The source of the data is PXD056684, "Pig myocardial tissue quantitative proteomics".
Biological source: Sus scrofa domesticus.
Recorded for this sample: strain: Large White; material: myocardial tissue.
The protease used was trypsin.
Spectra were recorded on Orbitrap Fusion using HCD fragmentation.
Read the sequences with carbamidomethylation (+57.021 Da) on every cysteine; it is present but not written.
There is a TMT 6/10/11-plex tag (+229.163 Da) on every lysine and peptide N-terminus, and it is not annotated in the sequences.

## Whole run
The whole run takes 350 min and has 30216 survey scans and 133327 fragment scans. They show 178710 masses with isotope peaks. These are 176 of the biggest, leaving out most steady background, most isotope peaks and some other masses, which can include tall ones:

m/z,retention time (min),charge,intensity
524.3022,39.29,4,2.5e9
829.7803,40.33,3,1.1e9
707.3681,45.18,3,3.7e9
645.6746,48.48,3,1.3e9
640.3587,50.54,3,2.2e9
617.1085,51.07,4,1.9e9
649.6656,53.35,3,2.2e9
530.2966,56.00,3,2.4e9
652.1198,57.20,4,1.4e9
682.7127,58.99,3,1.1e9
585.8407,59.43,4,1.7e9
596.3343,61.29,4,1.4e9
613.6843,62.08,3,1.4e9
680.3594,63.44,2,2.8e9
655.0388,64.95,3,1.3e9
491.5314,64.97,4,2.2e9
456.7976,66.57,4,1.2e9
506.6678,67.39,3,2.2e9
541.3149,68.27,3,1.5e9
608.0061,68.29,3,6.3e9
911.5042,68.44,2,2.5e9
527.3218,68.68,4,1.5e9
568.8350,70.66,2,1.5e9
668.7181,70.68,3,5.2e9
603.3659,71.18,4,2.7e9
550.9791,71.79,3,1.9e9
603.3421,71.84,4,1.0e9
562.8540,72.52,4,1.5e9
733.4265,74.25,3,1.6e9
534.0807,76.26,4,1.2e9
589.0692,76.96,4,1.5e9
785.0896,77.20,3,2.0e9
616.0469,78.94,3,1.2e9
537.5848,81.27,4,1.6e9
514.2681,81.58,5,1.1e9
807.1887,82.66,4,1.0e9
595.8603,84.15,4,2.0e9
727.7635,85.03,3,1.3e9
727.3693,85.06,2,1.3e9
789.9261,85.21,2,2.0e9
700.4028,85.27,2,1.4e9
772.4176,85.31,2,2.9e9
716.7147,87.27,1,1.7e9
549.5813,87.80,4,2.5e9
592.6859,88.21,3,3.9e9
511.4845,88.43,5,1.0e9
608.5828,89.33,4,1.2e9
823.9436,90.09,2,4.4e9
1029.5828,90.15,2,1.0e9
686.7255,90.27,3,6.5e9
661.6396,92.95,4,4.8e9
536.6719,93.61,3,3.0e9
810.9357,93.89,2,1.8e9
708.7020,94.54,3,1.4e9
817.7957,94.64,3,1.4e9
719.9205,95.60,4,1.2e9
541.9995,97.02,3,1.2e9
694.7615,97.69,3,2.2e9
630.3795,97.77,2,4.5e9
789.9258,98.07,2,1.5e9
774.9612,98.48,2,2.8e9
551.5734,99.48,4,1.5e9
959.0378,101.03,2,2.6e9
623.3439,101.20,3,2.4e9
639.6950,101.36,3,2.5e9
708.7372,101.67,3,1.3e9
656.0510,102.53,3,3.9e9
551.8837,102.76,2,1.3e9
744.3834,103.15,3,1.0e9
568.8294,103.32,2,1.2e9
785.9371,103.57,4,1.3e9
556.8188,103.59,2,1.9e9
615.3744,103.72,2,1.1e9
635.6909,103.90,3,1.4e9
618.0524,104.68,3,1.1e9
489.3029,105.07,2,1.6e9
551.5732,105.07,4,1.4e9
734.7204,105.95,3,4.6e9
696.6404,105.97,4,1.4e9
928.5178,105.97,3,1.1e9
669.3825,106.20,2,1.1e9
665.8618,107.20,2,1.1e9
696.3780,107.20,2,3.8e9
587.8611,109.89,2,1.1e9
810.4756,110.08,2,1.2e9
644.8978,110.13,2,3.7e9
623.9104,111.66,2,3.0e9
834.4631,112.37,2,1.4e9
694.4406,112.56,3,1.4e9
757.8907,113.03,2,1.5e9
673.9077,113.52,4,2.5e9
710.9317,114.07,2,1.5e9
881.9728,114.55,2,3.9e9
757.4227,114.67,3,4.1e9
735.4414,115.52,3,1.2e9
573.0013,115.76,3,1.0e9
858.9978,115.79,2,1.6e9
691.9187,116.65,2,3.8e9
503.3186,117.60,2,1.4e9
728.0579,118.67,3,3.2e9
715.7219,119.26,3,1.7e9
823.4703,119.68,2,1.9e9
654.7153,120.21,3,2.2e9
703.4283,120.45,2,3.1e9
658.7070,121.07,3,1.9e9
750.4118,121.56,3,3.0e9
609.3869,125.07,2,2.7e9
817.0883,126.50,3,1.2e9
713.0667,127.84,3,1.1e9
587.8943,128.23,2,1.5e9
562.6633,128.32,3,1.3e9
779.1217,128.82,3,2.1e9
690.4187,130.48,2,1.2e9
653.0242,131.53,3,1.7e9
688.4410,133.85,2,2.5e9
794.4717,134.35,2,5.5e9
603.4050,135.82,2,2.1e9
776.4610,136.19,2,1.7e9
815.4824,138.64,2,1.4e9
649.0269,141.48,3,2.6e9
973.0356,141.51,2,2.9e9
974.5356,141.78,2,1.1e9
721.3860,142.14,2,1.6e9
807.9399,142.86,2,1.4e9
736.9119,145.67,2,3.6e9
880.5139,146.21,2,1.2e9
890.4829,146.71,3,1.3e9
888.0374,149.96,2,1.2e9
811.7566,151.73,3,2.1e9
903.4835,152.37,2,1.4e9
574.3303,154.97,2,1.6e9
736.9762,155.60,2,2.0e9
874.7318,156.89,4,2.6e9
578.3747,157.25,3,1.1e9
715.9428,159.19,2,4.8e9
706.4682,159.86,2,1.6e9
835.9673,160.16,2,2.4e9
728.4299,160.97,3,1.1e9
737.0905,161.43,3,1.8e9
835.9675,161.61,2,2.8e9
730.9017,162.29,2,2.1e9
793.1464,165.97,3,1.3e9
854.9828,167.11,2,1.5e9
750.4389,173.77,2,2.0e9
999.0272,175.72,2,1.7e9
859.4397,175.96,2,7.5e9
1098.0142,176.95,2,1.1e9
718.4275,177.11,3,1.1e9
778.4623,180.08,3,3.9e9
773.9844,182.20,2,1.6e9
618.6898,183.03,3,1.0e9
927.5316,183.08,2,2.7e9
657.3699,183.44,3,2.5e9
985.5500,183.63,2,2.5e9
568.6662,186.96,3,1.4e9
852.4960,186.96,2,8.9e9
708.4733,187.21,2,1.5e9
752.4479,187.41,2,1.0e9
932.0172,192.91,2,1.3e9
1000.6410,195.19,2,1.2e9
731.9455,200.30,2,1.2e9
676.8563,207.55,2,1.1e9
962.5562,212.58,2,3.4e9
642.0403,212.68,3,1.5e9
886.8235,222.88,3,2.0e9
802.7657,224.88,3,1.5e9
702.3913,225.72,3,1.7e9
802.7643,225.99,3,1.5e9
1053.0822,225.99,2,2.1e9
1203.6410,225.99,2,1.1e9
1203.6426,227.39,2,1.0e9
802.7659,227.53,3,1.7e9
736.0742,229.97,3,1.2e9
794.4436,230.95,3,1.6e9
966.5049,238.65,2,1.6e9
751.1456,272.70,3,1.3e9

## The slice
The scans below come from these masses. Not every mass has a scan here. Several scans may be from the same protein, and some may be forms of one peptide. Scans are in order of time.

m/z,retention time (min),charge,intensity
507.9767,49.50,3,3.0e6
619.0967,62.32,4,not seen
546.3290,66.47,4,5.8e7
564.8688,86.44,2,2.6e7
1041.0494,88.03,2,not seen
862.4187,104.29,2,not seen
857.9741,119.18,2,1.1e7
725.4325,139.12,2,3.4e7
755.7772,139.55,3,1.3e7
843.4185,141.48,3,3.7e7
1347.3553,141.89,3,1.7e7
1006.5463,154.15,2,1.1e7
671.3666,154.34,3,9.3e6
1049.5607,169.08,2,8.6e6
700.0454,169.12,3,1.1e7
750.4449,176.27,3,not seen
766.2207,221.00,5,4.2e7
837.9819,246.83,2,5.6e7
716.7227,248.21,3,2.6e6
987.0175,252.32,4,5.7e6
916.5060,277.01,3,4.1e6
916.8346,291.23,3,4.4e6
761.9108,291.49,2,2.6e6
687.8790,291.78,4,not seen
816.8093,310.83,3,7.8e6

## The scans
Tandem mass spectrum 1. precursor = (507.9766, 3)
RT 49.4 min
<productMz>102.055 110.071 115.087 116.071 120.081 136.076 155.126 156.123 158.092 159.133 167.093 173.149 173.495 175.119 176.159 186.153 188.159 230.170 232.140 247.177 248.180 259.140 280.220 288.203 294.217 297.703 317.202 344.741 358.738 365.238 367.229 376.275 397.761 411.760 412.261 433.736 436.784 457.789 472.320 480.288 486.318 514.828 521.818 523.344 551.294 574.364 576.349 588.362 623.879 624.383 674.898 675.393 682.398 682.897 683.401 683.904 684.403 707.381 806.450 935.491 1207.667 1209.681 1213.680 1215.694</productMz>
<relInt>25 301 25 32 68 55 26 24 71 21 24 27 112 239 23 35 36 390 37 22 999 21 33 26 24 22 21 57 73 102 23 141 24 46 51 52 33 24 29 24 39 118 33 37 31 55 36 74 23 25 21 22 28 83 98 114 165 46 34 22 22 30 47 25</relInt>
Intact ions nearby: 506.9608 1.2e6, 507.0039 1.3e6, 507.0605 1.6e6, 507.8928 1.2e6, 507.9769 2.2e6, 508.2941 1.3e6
Proposed peptide: KEVGVGFATR (99%)
Source protein: Fatty acid-binding protein, adipocyte (FABP4, O97788)
Explained peaks:
E immonium 102.055
F immonium 120.081
y(1)-NH3 158.092
y(1) 175.119
cleaved tag 230.170
y(2)-NH3 259.140
b(1)++ 294.217
b(2)++ 358.738
b(4)++ 436.784
b(5)++ 486.318
b(6)++ 514.828
y(5) 551.294
b(7)++ 588.362
b(8)++ 623.879
b(8)++ 13C 624.383
y(7) 707.381
y(8) 806.450
y(9) 935.491

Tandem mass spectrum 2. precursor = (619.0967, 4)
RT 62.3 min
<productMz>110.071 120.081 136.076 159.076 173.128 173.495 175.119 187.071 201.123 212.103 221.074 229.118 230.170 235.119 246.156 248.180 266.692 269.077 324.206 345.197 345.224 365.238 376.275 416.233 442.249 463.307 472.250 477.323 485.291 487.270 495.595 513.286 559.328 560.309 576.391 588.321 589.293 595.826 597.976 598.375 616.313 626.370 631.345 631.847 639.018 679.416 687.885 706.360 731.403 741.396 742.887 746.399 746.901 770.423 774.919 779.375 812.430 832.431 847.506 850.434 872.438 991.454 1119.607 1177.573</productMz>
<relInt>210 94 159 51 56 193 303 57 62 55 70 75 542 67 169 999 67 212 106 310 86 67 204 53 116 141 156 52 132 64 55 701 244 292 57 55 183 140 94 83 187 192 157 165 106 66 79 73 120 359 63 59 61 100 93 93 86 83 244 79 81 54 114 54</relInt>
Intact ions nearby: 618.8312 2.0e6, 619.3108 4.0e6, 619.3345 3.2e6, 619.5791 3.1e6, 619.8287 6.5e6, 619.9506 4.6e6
Proposed peptide: not identified

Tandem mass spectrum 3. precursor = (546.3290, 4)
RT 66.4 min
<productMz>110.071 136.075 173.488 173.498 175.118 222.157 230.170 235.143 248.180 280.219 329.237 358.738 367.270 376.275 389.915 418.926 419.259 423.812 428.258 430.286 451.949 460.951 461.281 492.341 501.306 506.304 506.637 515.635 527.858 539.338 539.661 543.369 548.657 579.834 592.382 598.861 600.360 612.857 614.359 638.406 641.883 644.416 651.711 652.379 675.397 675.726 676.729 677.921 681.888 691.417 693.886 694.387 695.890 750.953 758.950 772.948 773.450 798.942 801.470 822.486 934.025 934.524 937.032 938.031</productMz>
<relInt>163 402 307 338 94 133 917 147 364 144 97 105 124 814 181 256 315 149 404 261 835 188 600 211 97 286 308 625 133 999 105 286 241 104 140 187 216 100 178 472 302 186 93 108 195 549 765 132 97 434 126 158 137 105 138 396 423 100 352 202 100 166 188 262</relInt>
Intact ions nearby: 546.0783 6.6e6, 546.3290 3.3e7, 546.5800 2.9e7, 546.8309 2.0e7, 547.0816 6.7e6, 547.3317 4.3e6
Proposed peptide: VTLTPEEEAHLKK (90%)
Source protein: L-lactate dehydrogenase A chain (LDHA, P00339)
Explained peaks:
H immonium 110.071
cleaved tag 230.170
b(1) 329.237
y(2)++ 367.270
y(1) 376.275
y(3)++ 423.812
b(2) 430.286
y(4)++ 492.341
y(5)++ 527.858
b(3) 543.369
y(6)++ 592.382
b(4) 644.416

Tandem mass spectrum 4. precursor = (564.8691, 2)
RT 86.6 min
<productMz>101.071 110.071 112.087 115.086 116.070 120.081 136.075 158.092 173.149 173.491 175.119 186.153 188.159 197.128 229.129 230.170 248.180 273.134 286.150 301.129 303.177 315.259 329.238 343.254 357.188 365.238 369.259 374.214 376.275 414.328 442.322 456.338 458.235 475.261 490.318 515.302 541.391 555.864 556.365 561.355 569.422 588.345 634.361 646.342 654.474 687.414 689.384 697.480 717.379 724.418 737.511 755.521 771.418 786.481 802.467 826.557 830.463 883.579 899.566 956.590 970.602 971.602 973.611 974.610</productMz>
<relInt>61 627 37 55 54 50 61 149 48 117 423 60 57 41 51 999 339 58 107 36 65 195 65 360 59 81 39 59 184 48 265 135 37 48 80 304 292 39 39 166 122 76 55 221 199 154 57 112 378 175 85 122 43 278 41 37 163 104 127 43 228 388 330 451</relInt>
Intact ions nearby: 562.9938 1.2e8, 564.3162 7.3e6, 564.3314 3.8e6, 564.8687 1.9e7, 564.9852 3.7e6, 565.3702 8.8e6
Proposed peptide: LVVITAGAR (99%)
Source protein: L-lactate dehydrogenase A chain (LDHA, P00339)
Explained peaks:
R-NH3 immonium 112.087
y(1)-NH3 158.092
y(1) 175.119
y(2)-NH3 229.129
cleaved tag 230.170
y(3)-NH3 286.150
y(3) 303.177
a(1) 315.259
b(1) 343.254
y(4)-NH3 357.188
y(4) 374.214
a(2) 414.328
b(2) 442.322
y(5)-NH3 458.235
y(5) 475.261
b(3) 541.391
p-H2O++ 555.864
p-H2O++ 13C 556.365
y(6) 588.345
b(4) 654.474
y(7) 687.414
b(5)-H2O 737.511
b(5) 755.521
y(8) 786.481
b(6) 826.557
b(7) 883.579

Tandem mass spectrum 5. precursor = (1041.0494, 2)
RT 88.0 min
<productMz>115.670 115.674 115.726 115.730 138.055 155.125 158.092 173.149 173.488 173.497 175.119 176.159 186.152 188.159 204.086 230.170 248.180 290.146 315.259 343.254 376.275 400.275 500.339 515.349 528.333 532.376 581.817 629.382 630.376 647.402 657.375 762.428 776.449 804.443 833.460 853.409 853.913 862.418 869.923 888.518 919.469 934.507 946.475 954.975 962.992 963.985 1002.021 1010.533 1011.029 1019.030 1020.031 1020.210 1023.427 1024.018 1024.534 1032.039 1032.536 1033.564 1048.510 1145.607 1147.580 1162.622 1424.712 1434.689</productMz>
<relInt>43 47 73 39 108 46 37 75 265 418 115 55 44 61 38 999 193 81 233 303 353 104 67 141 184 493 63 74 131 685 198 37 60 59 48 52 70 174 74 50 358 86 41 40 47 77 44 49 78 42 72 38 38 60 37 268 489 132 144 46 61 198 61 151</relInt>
Proposed peptide: LGQEFDEVTADDRK (99%)
Source protein: Fatty acid-binding protein, adipocyte (FABP4, O97788)
Explained peaks:
cleaved tag 230.170
a(1) 315.259
b(1) 343.254
y(1) 376.275
b(2) 400.275
a(3) 500.339
y(2)-NH3 515.349
b(3) 528.333
y(2) 532.376
y(8)++ 581.817
a(4) 629.382
y(3)-NH3 630.376
y(3) 647.402
b(4) 657.375
y(4) 762.428
a(5) 776.449
b(5) 804.443
y(5) 833.460
b(13)++ 853.409
b(13)++ 13C 853.913
y(13)++ 869.923
b(6) 919.469
y(6) 934.507
p-H2O++ 1032.039
p-NH3++ 1032.536
b(7) 1048.510
y(8)-NH3 1145.607
b(8) 1147.580
y(8) 1162.622
y(10) 1424.712
b(11) 1434.689

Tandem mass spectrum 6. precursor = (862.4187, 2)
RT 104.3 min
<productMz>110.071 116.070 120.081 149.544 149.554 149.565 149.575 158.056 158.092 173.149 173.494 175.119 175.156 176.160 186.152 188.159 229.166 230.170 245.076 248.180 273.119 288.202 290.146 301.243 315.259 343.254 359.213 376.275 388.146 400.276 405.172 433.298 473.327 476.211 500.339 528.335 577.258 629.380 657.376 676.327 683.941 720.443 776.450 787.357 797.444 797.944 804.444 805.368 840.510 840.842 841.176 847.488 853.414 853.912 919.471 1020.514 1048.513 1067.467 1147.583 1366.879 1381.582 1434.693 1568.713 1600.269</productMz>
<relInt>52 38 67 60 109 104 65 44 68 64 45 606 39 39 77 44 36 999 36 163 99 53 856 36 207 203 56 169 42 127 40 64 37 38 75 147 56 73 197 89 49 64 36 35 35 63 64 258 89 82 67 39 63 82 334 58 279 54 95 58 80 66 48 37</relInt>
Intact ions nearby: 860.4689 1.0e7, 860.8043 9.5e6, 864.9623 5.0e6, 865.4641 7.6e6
Relative to scan 5, the neutral mass is about 357.26 Da lighter. Recurring here: scan 5's b(2), b(3), b(4), b(5), b(6), b(7), b(8) and b(11). Shifted by that mass: scan 5's y(2) to 175.119 (y(1) here), y(3) to 290.146 (y(2) here), y(4) to 405.172 (y(3) here), y(5) to 476.211 (y(4) here), y(6) to 577.258 (y(5) here).
Proposed peptide: LGQEFDEVTADDR (99%)
Source protein: Fatty acid-binding protein, adipocyte (FABP4, O97788)
Explained peaks:
F immonium 120.081
y(1)-NH3 158.092
y(1) 175.119
cleaved tag 230.170
DE internal 245.076
y(2)-NH3 273.119
y(2) 290.146
a(1) 315.259
b(1) 343.254
y(3)-NH3 388.146
b(2) 400.276
y(3) 405.172
y(4) 476.211
a(3) 500.339
b(3) 528.335
y(5) 577.258
a(4) 629.380
b(4) 657.376
y(6) 676.327
a(5) 776.450
y(7)-H2O 787.357
b(5) 804.444
y(7) 805.368
p-H2O++ 853.414
p-NH3++ 853.912
b(6) 919.471
a(7) 1020.514
b(7) 1048.513
y(9) 1067.467
b(8) 1147.583
y(12) 1381.582
b(11) 1434.693

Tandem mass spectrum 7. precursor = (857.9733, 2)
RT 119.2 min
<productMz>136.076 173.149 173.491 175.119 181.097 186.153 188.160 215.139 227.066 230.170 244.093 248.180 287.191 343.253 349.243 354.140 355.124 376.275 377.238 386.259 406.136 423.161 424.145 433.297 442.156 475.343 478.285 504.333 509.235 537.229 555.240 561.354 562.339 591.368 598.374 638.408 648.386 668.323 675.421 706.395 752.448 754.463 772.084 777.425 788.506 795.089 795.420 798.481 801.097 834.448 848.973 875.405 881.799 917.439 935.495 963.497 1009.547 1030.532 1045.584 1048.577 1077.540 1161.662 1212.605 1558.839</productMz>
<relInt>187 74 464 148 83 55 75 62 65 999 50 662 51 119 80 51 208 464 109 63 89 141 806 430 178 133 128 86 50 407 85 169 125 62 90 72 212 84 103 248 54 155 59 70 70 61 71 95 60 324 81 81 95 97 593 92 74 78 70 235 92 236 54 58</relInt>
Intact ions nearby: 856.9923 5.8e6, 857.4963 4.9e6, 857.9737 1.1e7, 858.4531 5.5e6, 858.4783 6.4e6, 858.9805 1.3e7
Proposed peptide: FTLDEQNYVK (98%)
Source protein: Acireductone dioxygenase (RNASEH1, A0A8D1NY87)
Explained peaks:
Y immonium 136.076
cleaved tag 230.170
a(1) 349.243
y(1) 376.275
b(1) 377.238
y(2) 475.343
b(2) 478.285
b(3) 591.368
y(3) 638.408
b(4) 706.395
y(4) 752.448
p-H2O++ 848.973
a(6) 935.495
b(6) 963.497
y(6) 1009.547
b(7) 1077.540

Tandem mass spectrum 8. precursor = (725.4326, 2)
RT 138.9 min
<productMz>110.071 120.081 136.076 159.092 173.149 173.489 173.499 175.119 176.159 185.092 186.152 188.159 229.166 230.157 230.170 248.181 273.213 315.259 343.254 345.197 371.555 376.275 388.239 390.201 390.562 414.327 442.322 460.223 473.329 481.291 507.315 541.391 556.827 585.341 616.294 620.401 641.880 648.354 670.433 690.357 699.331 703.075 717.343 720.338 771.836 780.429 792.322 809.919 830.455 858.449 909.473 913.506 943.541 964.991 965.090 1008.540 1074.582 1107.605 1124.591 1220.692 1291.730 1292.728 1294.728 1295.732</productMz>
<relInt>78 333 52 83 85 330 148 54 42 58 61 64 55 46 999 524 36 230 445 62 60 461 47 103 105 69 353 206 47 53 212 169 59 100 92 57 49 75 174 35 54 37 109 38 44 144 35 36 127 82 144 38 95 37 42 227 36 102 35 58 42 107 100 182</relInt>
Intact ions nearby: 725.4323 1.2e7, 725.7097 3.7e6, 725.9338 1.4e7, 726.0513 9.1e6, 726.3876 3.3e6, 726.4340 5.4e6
Proposed peptide: LVVECIMK (99%)
Source protein: Fatty acid-binding protein, adipocyte (FABP4, O97788)
Explained peaks:
cleaved tag 230.170
a(1) 315.259
b(1) 343.254
y(1) 376.275
a(2) 414.327
b(2) 442.322
y(2) 507.315
b(3) 541.391
y(3) 620.401
b(4) 670.433
y(4) 780.429
b(5) 830.455
y(5) 909.473
b(6) 943.541
y(6) 1008.540
b(7) 1074.582
y(7) 1107.605

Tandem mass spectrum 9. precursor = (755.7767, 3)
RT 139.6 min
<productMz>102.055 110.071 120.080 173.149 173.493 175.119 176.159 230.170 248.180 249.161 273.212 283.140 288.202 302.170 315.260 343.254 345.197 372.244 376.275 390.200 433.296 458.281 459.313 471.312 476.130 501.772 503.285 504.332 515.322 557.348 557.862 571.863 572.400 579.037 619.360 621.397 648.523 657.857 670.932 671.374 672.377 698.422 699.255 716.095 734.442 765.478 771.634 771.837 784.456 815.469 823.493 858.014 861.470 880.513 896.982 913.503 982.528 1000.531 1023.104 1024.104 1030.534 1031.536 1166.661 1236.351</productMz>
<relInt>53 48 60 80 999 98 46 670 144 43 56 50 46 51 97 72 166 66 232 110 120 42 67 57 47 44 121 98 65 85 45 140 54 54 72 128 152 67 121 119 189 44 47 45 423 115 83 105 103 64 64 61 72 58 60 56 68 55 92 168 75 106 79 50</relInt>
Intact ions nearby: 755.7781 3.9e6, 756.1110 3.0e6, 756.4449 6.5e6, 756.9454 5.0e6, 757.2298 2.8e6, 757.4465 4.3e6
Proposed peptide: IVDDKLVVECIM[Oxidation]K (99%)
Source protein: Fatty acid-binding protein, adipocyte (FABP4, O97788)
Explained peaks:
E immonium 102.055
cleaved tag 230.170
a(1) 315.260
b(1) 343.254
y(1) 376.275
y(4)-NH3++ 390.200
y(2)-CH4SO 459.313
b(5)++ 515.322
b(3) 557.348
b(6)++ 571.863
y(3)-CH4SO 572.400
b(7)++ 621.397
b(8)++ 670.932
b(4) 672.377
p-CH4SO+++ 734.442
b(10)++ 815.469
y(5)-CH4SO 861.470

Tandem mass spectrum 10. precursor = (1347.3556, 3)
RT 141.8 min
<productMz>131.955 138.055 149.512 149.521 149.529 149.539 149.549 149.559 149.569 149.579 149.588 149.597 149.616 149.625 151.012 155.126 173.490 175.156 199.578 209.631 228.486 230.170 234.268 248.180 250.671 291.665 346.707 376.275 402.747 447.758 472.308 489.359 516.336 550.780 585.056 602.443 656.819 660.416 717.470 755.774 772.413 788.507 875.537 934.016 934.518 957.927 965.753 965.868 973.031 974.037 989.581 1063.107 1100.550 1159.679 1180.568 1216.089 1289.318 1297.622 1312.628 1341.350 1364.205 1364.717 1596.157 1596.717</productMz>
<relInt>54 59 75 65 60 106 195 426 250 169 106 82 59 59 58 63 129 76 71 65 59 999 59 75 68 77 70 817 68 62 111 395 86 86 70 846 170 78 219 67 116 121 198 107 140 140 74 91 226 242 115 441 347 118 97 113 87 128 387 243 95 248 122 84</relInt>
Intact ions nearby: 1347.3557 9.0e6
Proposed peptide: none found

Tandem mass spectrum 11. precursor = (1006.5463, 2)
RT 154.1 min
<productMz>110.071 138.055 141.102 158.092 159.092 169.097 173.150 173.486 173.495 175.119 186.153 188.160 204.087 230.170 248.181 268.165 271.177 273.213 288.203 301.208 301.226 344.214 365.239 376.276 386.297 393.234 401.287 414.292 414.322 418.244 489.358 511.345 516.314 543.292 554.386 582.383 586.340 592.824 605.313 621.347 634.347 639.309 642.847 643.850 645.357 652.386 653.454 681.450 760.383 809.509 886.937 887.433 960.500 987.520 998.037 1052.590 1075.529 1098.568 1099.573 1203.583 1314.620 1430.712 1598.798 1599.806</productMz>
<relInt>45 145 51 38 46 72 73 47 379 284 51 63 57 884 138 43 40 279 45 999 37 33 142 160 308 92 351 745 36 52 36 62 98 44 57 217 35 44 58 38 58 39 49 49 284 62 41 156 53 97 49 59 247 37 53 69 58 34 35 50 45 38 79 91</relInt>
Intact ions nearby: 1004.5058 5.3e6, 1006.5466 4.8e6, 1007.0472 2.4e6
Proposed peptide: ALPAVQQDSLDEDLIR (99%)
Source protein: Ubiquitin-like modifier-activating enzyme 1 (UBA1, A0A0B8RZ10)
Explained peaks:
PA-CO internal 141.102
y(1)-NH3 158.092
PA internal 169.097
y(1) 175.119
cleaved tag 230.170
PAV internal 268.165
y(2)-NH3 271.177
a(1) 273.213
y(2) 288.203
b(1) 301.208
a(2) 386.297
y(3) 401.287
b(2) 414.292
b(3) 511.345
y(4) 516.314
a(4) 554.386
b(4) 582.383
PAVQQD internal 639.309
y(5) 645.357
a(5) 653.454
b(5) 681.450
y(6) 760.383
b(6) 809.509
y(8) 960.500
p-NH3++ 998.037
b(8) 1052.590
y(9) 1075.529
y(10) 1203.583
y(11)-NH3 1314.620
y(12) 1430.712
y(14) 1598.798
y(14) 13C 1599.806

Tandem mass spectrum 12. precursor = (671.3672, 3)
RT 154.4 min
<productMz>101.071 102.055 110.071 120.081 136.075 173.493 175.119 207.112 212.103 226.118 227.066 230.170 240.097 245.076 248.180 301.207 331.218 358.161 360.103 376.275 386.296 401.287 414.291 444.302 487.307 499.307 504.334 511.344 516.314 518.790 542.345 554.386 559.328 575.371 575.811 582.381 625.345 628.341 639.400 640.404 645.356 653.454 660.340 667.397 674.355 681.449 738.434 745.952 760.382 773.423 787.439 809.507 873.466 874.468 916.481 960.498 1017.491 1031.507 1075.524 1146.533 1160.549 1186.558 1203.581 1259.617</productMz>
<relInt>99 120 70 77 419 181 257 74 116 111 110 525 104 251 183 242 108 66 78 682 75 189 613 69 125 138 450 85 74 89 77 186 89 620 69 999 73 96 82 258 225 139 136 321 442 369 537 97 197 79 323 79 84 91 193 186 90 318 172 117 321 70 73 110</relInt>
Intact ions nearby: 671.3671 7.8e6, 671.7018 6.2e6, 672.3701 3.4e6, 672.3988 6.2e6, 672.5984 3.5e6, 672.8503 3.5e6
Same neutral mass as scan 11, at another charge and at about the same time. Shared peaks include that scan's y(1), y(3), y(4), y(5), y(6), y(8), y(9) and y(10).
Proposed peptide: ALPAVQQDSLDEDLIR (99%)
Source protein: Ubiquitin-like modifier-activating enzyme 1 (UBA1, A0A0B8RZ10)
Explained peaks:
Q immonium 101.071
E immonium 102.055
y(1) 175.119
cleaved tag 230.170
b(1) 301.207
LDE internal 358.161
DED internal 360.103
a(2) 386.296
y(3) 401.287
b(2) 414.291
b(3) 511.344
y(4) 516.314
a(4) 554.386
b(4) 582.381
y(5) 645.356
a(5) 653.454
b(5) 681.449
y(6) 760.382
b(6) 809.507
y(7) 873.466
y(7) 13C 874.468
y(8) 960.498
y(9) 1075.524
y(10)-NH3 1186.558
y(10) 1203.581

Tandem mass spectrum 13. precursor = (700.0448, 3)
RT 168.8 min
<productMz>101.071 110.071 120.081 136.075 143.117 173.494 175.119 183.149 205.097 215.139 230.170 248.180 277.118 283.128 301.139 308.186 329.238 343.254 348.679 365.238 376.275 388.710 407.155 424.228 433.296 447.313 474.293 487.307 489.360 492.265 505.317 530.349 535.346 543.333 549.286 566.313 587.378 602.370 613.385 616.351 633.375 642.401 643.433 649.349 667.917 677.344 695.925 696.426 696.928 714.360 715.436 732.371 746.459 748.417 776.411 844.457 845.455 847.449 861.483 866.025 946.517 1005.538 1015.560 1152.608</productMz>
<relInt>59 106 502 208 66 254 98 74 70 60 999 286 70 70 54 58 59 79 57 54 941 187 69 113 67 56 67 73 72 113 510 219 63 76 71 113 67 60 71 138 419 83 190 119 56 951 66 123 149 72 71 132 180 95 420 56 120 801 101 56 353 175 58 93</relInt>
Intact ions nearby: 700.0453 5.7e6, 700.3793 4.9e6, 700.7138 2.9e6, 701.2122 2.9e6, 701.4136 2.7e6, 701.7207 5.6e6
Proposed peptide: FDGQVAVFGSDLQEK (99%)
Source protein: Ubiquitin-like modifier-activating enzyme 1 (UBA1, A0A0B8RZ10)
Explained peaks:
Q immonium 101.071
F immonium 120.081
FG internal 205.097
cleaved tag 230.170
y(3)-H2O++ 308.186
y(1) 376.275
FGSD internal 407.155
y(2)-H2O 487.307
b(2) 492.265
y(2) 505.317
b(3) 549.286
y(3)-NH3 616.351
y(3) 633.375
a(4) 649.349
b(4) 677.344
y(4) 746.459
a(5) 748.417
b(5) 776.411
y(5)-NH3 844.457
b(6) 847.449
y(5) 861.483
b(7) 946.517
y(7) 1005.538
y(8) 1152.608

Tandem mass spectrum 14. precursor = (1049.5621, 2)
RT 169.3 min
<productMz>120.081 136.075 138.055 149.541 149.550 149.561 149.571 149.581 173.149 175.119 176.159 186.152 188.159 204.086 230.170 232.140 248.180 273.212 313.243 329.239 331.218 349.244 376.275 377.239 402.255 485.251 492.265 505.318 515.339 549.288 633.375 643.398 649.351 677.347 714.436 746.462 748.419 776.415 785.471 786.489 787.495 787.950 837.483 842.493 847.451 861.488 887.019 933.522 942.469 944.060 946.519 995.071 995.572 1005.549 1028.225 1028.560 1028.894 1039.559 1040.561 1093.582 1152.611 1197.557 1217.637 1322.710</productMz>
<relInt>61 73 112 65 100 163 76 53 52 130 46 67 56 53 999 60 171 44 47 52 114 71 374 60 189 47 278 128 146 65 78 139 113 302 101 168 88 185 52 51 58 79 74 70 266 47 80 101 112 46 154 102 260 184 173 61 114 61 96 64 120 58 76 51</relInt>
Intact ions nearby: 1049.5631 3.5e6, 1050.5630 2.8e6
Same neutral mass as scan 13, at another charge. The peaks in common include that scan's b(7), y(1), y(2), y(3), y(4), y(5), y(7) and y(8).
Proposed peptide: FDGQVAVFGSDLQEK (99%)
Source protein: Ubiquitin-like modifier-activating enzyme 1 (UBA1, A0A0B8RZ10)
Explained peaks:
F immonium 120.081
cleaved tag 230.170
a(1) 349.244
y(1) 376.275
b(1) 377.239
b(2) 492.265
y(2) 505.318
b(3) 549.288
y(3) 633.375
a(4) 649.351
b(4) 677.347
y(4) 746.462
a(5) 748.419
b(5) 776.415
b(6) 847.451
y(5) 861.488
b(7) 946.519
y(7) 1005.549
p-H2O++ 1040.561
b(8) 1093.582
y(8) 1152.611
y(10) 1322.710

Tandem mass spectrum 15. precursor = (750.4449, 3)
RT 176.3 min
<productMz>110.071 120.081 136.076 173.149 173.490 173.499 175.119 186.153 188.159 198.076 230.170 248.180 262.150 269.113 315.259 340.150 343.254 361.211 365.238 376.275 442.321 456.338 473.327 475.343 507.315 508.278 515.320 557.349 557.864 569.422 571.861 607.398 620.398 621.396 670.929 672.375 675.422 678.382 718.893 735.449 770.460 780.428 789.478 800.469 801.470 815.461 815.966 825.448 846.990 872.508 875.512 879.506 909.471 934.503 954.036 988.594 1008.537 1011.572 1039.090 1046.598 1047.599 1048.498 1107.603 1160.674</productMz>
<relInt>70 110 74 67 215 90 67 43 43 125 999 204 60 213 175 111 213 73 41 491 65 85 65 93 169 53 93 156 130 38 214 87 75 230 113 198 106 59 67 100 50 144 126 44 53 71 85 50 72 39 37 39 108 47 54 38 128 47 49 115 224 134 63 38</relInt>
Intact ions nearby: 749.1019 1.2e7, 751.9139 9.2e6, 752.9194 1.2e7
Against scan 9, the neutral mass is about 16.00 Da lighter. Recurring here: scan 9's b(3), b(4), b(5)++, b(6)++, b(7)++, b(8)++, b(10)++ and y(1).
Proposed peptide: IVDDKLVVECIMK (99%)
Source protein: Fatty acid-binding protein, adipocyte (FABP4, O97788)
Explained peaks:
cleaved tag 230.170
a(1) 315.259
b(1) 343.254
y(1) 376.275
b(2) 442.321
y(2) 507.315
b(5)++ 515.320
b(3) 557.349
b(6)++ 571.861
y(3) 620.398
b(7)++ 621.396
b(8)++ 670.929
b(4) 672.375
b(9)++ 735.449
y(4) 780.428
y(9)++ 789.478
b(10)++ 815.461
b(10)++ 13C 815.966
y(10)++ 846.990
y(5) 909.471
y(12)++ 954.036
y(6) 1008.537
y(7) 1107.603

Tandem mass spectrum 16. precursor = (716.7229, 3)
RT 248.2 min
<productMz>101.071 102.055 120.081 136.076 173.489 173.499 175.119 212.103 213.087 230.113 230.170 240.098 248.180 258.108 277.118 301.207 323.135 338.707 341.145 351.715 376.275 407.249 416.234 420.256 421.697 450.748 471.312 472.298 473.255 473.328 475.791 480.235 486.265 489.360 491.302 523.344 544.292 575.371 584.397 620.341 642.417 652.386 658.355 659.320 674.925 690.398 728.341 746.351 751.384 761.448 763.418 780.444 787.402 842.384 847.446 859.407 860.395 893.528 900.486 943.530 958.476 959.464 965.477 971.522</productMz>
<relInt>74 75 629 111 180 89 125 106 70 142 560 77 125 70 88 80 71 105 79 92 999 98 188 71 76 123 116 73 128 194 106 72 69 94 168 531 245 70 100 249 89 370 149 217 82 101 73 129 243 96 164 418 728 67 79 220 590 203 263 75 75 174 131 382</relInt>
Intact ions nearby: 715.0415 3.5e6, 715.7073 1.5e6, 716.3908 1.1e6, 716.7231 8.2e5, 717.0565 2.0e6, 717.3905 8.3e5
Proposed peptide: ELADEIALVDVMEDK (99%)
Source protein: L-lactate dehydrogenase A chain (LDHA, P00339)
Explained peaks:
E immonium 102.055
cleaved tag 230.170
y(1) 376.275
b(2) 472.298
y(2) 491.302
y(3) 620.341
b(4) 658.355
y(4) 751.384
b(5) 787.402
b(6) 900.486
a(7) 943.530
y(6) 965.477
b(7) 971.522

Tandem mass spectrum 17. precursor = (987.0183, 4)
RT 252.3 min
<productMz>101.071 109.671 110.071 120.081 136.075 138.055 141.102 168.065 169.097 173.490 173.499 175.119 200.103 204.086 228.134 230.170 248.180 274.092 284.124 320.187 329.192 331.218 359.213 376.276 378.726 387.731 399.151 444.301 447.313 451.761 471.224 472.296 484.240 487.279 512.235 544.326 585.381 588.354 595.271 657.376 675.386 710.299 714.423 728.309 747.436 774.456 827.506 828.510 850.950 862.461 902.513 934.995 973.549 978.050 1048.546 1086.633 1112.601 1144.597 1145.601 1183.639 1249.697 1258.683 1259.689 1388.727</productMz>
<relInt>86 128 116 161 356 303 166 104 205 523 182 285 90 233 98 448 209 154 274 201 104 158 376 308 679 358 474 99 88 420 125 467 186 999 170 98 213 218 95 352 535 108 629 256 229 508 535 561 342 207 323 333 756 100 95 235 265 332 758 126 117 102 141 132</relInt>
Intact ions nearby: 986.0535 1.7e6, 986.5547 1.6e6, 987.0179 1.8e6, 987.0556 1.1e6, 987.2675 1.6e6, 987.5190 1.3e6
Proposed peptide: not identified
Several fragments fit a peptide of similar m/z: GSITSVQAIYVPADDLTDPAPATTFAHLDATTVLSR (4+), giving y(1) 175.119, b(4) 588.354, b(5) 675.386, y(7) 747.436, b(6) 774.456, y(8) 862.461, b(7) 902.513, b(8) 973.549, b(9) 1086.633, y(10) 1112.601, y(11) 1183.639, b(10) 1249.697

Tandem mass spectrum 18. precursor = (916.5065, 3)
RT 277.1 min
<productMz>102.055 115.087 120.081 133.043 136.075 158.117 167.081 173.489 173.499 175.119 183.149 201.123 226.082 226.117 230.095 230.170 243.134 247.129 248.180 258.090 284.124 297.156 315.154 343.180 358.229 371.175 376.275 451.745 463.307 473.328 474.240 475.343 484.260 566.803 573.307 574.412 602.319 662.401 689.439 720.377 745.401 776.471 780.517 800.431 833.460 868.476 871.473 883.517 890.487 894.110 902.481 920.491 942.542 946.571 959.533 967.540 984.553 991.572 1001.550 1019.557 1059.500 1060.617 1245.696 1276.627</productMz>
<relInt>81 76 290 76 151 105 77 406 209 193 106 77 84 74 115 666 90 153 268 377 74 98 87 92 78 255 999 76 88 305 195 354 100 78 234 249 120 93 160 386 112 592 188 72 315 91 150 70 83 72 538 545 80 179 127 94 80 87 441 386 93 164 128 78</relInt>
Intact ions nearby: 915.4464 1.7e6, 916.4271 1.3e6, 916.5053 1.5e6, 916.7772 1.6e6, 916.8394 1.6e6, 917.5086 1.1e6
Proposed peptide: EDVFLSVPCILGQNGISDVVK (99%)
Source protein: L-lactate dehydrogenase A chain (LDHA, P00339)
Explained peaks:
E immonium 102.055
F immonium 120.081
C(cam) immonium 133.043
LS internal 201.123
PC-CO internal 230.095
cleaved tag 230.170
PC internal 258.090
PCI internal 371.175
y(1) 376.275
b(2) 474.240
y(2) 475.343
PCIL internal 484.260
b(3) 573.307
y(3) 574.412
y(4) 689.439
b(4) 720.377
y(5) 776.471
b(5) 833.460
b(6)-H2O 902.481
b(6) 920.491
y(7) 946.571
a(7) 991.572
b(7)-H2O 1001.550
b(7) 1019.557
y(8) 1060.617
y(10) 1245.696

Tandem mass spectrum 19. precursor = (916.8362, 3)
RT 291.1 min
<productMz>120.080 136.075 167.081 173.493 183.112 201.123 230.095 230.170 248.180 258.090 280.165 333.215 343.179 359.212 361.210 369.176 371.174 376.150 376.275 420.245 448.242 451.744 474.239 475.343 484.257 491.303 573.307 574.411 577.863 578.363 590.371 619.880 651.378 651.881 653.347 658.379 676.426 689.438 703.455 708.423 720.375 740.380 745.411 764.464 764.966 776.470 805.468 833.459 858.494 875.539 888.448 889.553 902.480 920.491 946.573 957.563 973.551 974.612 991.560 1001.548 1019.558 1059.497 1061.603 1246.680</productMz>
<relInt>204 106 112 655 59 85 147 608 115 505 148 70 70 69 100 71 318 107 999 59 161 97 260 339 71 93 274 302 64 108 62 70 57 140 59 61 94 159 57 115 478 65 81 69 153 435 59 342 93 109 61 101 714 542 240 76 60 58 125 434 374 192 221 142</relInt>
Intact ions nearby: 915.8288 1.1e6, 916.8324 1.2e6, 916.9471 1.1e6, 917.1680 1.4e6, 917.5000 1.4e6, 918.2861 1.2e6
Compared with scan 18, this peptide measures about 0.99 Da heavier. Recurring here: that scan's b(6), b(7), y(1), y(2), y(3), y(4), y(5) and y(7). Moved by the same mass: scan 18's y(8) to 1061.603, y(10) to 1246.680.
Proposed peptide: EDVFLSVPCILGQN[Deamidated]GISDVVK (99%)
Source protein: L-lactate dehydrogenase A chain (LDHA, P00339)
Explained peaks:
F immonium 120.080
LS-H2O internal 183.112
LS internal 201.123
PC-CO internal 230.095
cleaved tag 230.170
PC internal 258.090
b(1) 359.212
PCI internal 371.174
y(1) 376.275
b(2) 474.239
y(2) 475.343
PCIL internal 484.257
b(3) 573.307
y(3) 574.411
y(4) 689.438
b(4) 720.375
y(5) 776.470
a(5) 805.468
b(5) 833.459
y(6) 889.553
b(6)-H2O 902.480
b(6) 920.491
y(7) 946.573
a(7) 991.560
b(7)-H2O 1001.548
b(7) 1019.558
y(8) 1061.603
y(10) 1246.680

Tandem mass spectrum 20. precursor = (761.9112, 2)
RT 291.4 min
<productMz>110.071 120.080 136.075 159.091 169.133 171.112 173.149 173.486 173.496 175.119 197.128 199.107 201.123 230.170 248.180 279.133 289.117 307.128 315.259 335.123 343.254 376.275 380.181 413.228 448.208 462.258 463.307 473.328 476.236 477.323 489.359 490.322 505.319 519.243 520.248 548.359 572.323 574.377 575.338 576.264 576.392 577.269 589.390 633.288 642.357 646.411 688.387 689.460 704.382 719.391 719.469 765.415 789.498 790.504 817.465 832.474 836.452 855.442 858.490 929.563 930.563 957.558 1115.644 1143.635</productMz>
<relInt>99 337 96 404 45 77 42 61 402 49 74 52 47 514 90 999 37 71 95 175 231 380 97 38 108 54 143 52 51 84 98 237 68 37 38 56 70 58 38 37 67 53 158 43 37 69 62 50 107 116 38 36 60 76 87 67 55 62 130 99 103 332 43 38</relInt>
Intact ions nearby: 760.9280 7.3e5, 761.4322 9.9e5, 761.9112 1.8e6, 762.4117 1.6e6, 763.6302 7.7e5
Proposed peptide: LFVGDPVWTPY (99%)
Source protein: Acireductone dioxygenase (RNASEH1, A0A8D1NY87)
Explained peaks:
F immonium 120.080
Y immonium 136.075
W immonium 159.091
PV-CO internal 169.133
TP-CO internal 171.112
PV internal 197.128
TP internal 199.107
cleaved tag 230.170
y(2) 279.133
a(1) 315.259
b(1) 343.254
y(3) 380.181
b(2) 490.322
b(3) 589.390
b(4) 646.411
b(6) 858.490
a(7) 929.563
a(7) 13C 930.563
b(7) 957.558
a(8) 1115.644
b(8) 1143.635

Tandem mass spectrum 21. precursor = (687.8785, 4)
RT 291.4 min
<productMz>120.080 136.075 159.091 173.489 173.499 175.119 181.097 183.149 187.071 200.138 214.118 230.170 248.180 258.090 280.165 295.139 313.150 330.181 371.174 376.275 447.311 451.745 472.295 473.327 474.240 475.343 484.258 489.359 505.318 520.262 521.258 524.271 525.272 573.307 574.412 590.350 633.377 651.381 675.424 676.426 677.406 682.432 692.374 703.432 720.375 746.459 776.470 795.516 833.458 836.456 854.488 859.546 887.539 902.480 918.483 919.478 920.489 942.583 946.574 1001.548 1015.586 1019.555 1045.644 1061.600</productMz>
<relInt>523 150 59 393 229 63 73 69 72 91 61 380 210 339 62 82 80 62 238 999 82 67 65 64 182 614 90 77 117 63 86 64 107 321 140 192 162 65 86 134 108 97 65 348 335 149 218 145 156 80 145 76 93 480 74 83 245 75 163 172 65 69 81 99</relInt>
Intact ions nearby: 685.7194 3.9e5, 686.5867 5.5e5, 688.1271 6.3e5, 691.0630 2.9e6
The same neutral mass as scan 19, in a different charge state and at about the same time. The peaks in common include that scan's b(6), b(7), y(1), y(2), y(3), y(5), y(7) and y(8).
Proposed peptide: EDVFLSVPCILGQN[Deamidated]GISDVVK (90%)
Source protein: L-lactate dehydrogenase A chain (LDHA, P00339)
Explained peaks:
F immonium 120.080
cleaved tag 230.170
PC internal 258.090
PCI internal 371.174
y(1) 376.275
b(2) 474.240
y(2) 475.343
PCIL internal 484.258
b(3) 573.307
y(3) 574.412
b(4) 720.375
y(5) 776.470
b(5) 833.458
b(6)-H2O 902.480
b(6) 920.489
y(7) 946.574
b(7)-H2O 1001.548
b(7) 1019.555
y(8) 1061.600

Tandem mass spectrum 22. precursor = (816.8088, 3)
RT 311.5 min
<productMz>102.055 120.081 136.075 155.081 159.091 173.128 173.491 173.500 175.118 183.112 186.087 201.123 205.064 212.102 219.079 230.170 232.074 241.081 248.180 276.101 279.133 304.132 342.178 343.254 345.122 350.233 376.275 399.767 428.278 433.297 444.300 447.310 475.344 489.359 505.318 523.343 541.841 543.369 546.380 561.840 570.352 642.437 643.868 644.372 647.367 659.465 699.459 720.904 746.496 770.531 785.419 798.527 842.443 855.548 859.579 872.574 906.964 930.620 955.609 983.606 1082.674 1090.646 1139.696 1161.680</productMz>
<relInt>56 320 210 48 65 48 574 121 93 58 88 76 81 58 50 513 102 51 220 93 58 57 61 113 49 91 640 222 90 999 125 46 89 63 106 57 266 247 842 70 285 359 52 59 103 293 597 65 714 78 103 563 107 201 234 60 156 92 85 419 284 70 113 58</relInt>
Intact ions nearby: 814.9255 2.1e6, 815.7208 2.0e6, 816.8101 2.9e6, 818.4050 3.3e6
Proposed peptide: ITVVGVGQVGM[Oxidation]ACAISILGK as its M+1 isotope (90%)
Source protein: L-lactate dehydrogenase B chain (LDHB, P00336)
Explained peaks:
TV-CO internal 173.128
TV-H2O internal 183.112
GQ internal 186.087
TV internal 201.123
GM[Oxidation] internal 205.064
M[Oxidation]A internal 219.079
cleaved tag 230.170
AC internal 232.074
GM[Oxidation]A internal 276.101
VGM[Oxidation] internal 304.132
GVGQ internal 342.178
b(1) 343.254
y(1) 376.275
y(2) 433.297
b(2) 444.300
b(3) 543.369
y(3) 546.380
b(4) 642.437
y(4) 659.465
b(5) 699.459
y(5) 746.496
a(6) 770.531
b(6) 798.527
b(7) 855.548
y(6) 859.579
y(7) 930.620
a(8) 955.609
b(8) 983.606
b(9) 1082.674
y(8) 1090.646
b(10) 1139.696
y(9) 1161.680

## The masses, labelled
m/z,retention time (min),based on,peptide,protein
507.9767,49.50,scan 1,KEVGVGFATR,FABP4
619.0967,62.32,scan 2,unknown,-
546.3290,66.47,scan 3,VTLTPEEEAHLKK,LDHA
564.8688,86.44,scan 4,LVVITAGAR,LDHA
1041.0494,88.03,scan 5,LGQEFDEVTADDRK,FABP4
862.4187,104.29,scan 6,LGQEFDEVTADDR,FABP4
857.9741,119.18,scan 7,FTLDEQNYVK,RNASEH1
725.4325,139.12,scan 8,LVVECIMK,FABP4
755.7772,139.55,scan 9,IVDDKLVVECIM[Oxidation]K,FABP4
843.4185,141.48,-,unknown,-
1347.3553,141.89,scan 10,unknown,-
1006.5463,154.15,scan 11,ALPAVQQDSLDEDLIR,UBA1
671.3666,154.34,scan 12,ALPAVQQDSLDEDLIR,UBA1
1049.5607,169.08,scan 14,FDGQVAVFGSDLQEK,UBA1
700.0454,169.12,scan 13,FDGQVAVFGSDLQEK,UBA1
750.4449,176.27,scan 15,IVDDKLVVECIMK,FABP4
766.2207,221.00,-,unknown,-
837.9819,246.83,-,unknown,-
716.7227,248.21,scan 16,ELADEIALVDVMEDK,LDHA
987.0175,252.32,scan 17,unknown,-
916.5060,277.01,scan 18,EDVFLSVPCILGQNGISDVVK,LDHA
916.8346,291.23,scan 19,EDVFLSVPCILGQN[Deamidated]GISDVVK,LDHA
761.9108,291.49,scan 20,LFVGDPVWTPY,RNASEH1
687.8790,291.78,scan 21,EDVFLSVPCILGQN[Deamidated]GISDVVK,LDHA
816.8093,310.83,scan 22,ITVVGVGQVGM[Oxidation]ACAISILGK as its M+1 isotope,LDHB

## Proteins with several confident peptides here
- Scans 1, 5, 6, 8, 9 and 15: 5 peptides of Fatty acid-binding protein, adipocyte (FABP4, O97788). These scans cover residues 22-31, 67-80 and 109-121 of its 132 residues.
- Scans 3, 4, 16, 18, 19 and 21: 4 peptides of L-lactate dehydrogenase A chain (LDHA, P00339). These scans cover residues 43-57, 91-99 and 285-318 of its 332 residues.
- Scans 7 and 20: 2 peptides of Acireductone dioxygenase (RNASEH1, A0A8D1NY87). These scans cover residues 354-363 and 367-377 of its 398 residues.
- Scans 11, 12, 13 and 14: 2 peptides of Ubiquitin-like modifier-activating enzyme 1 (UBA1, A0A0B8RZ10). These scans cover residues 369-384 and 451-465 of its 1058 residues.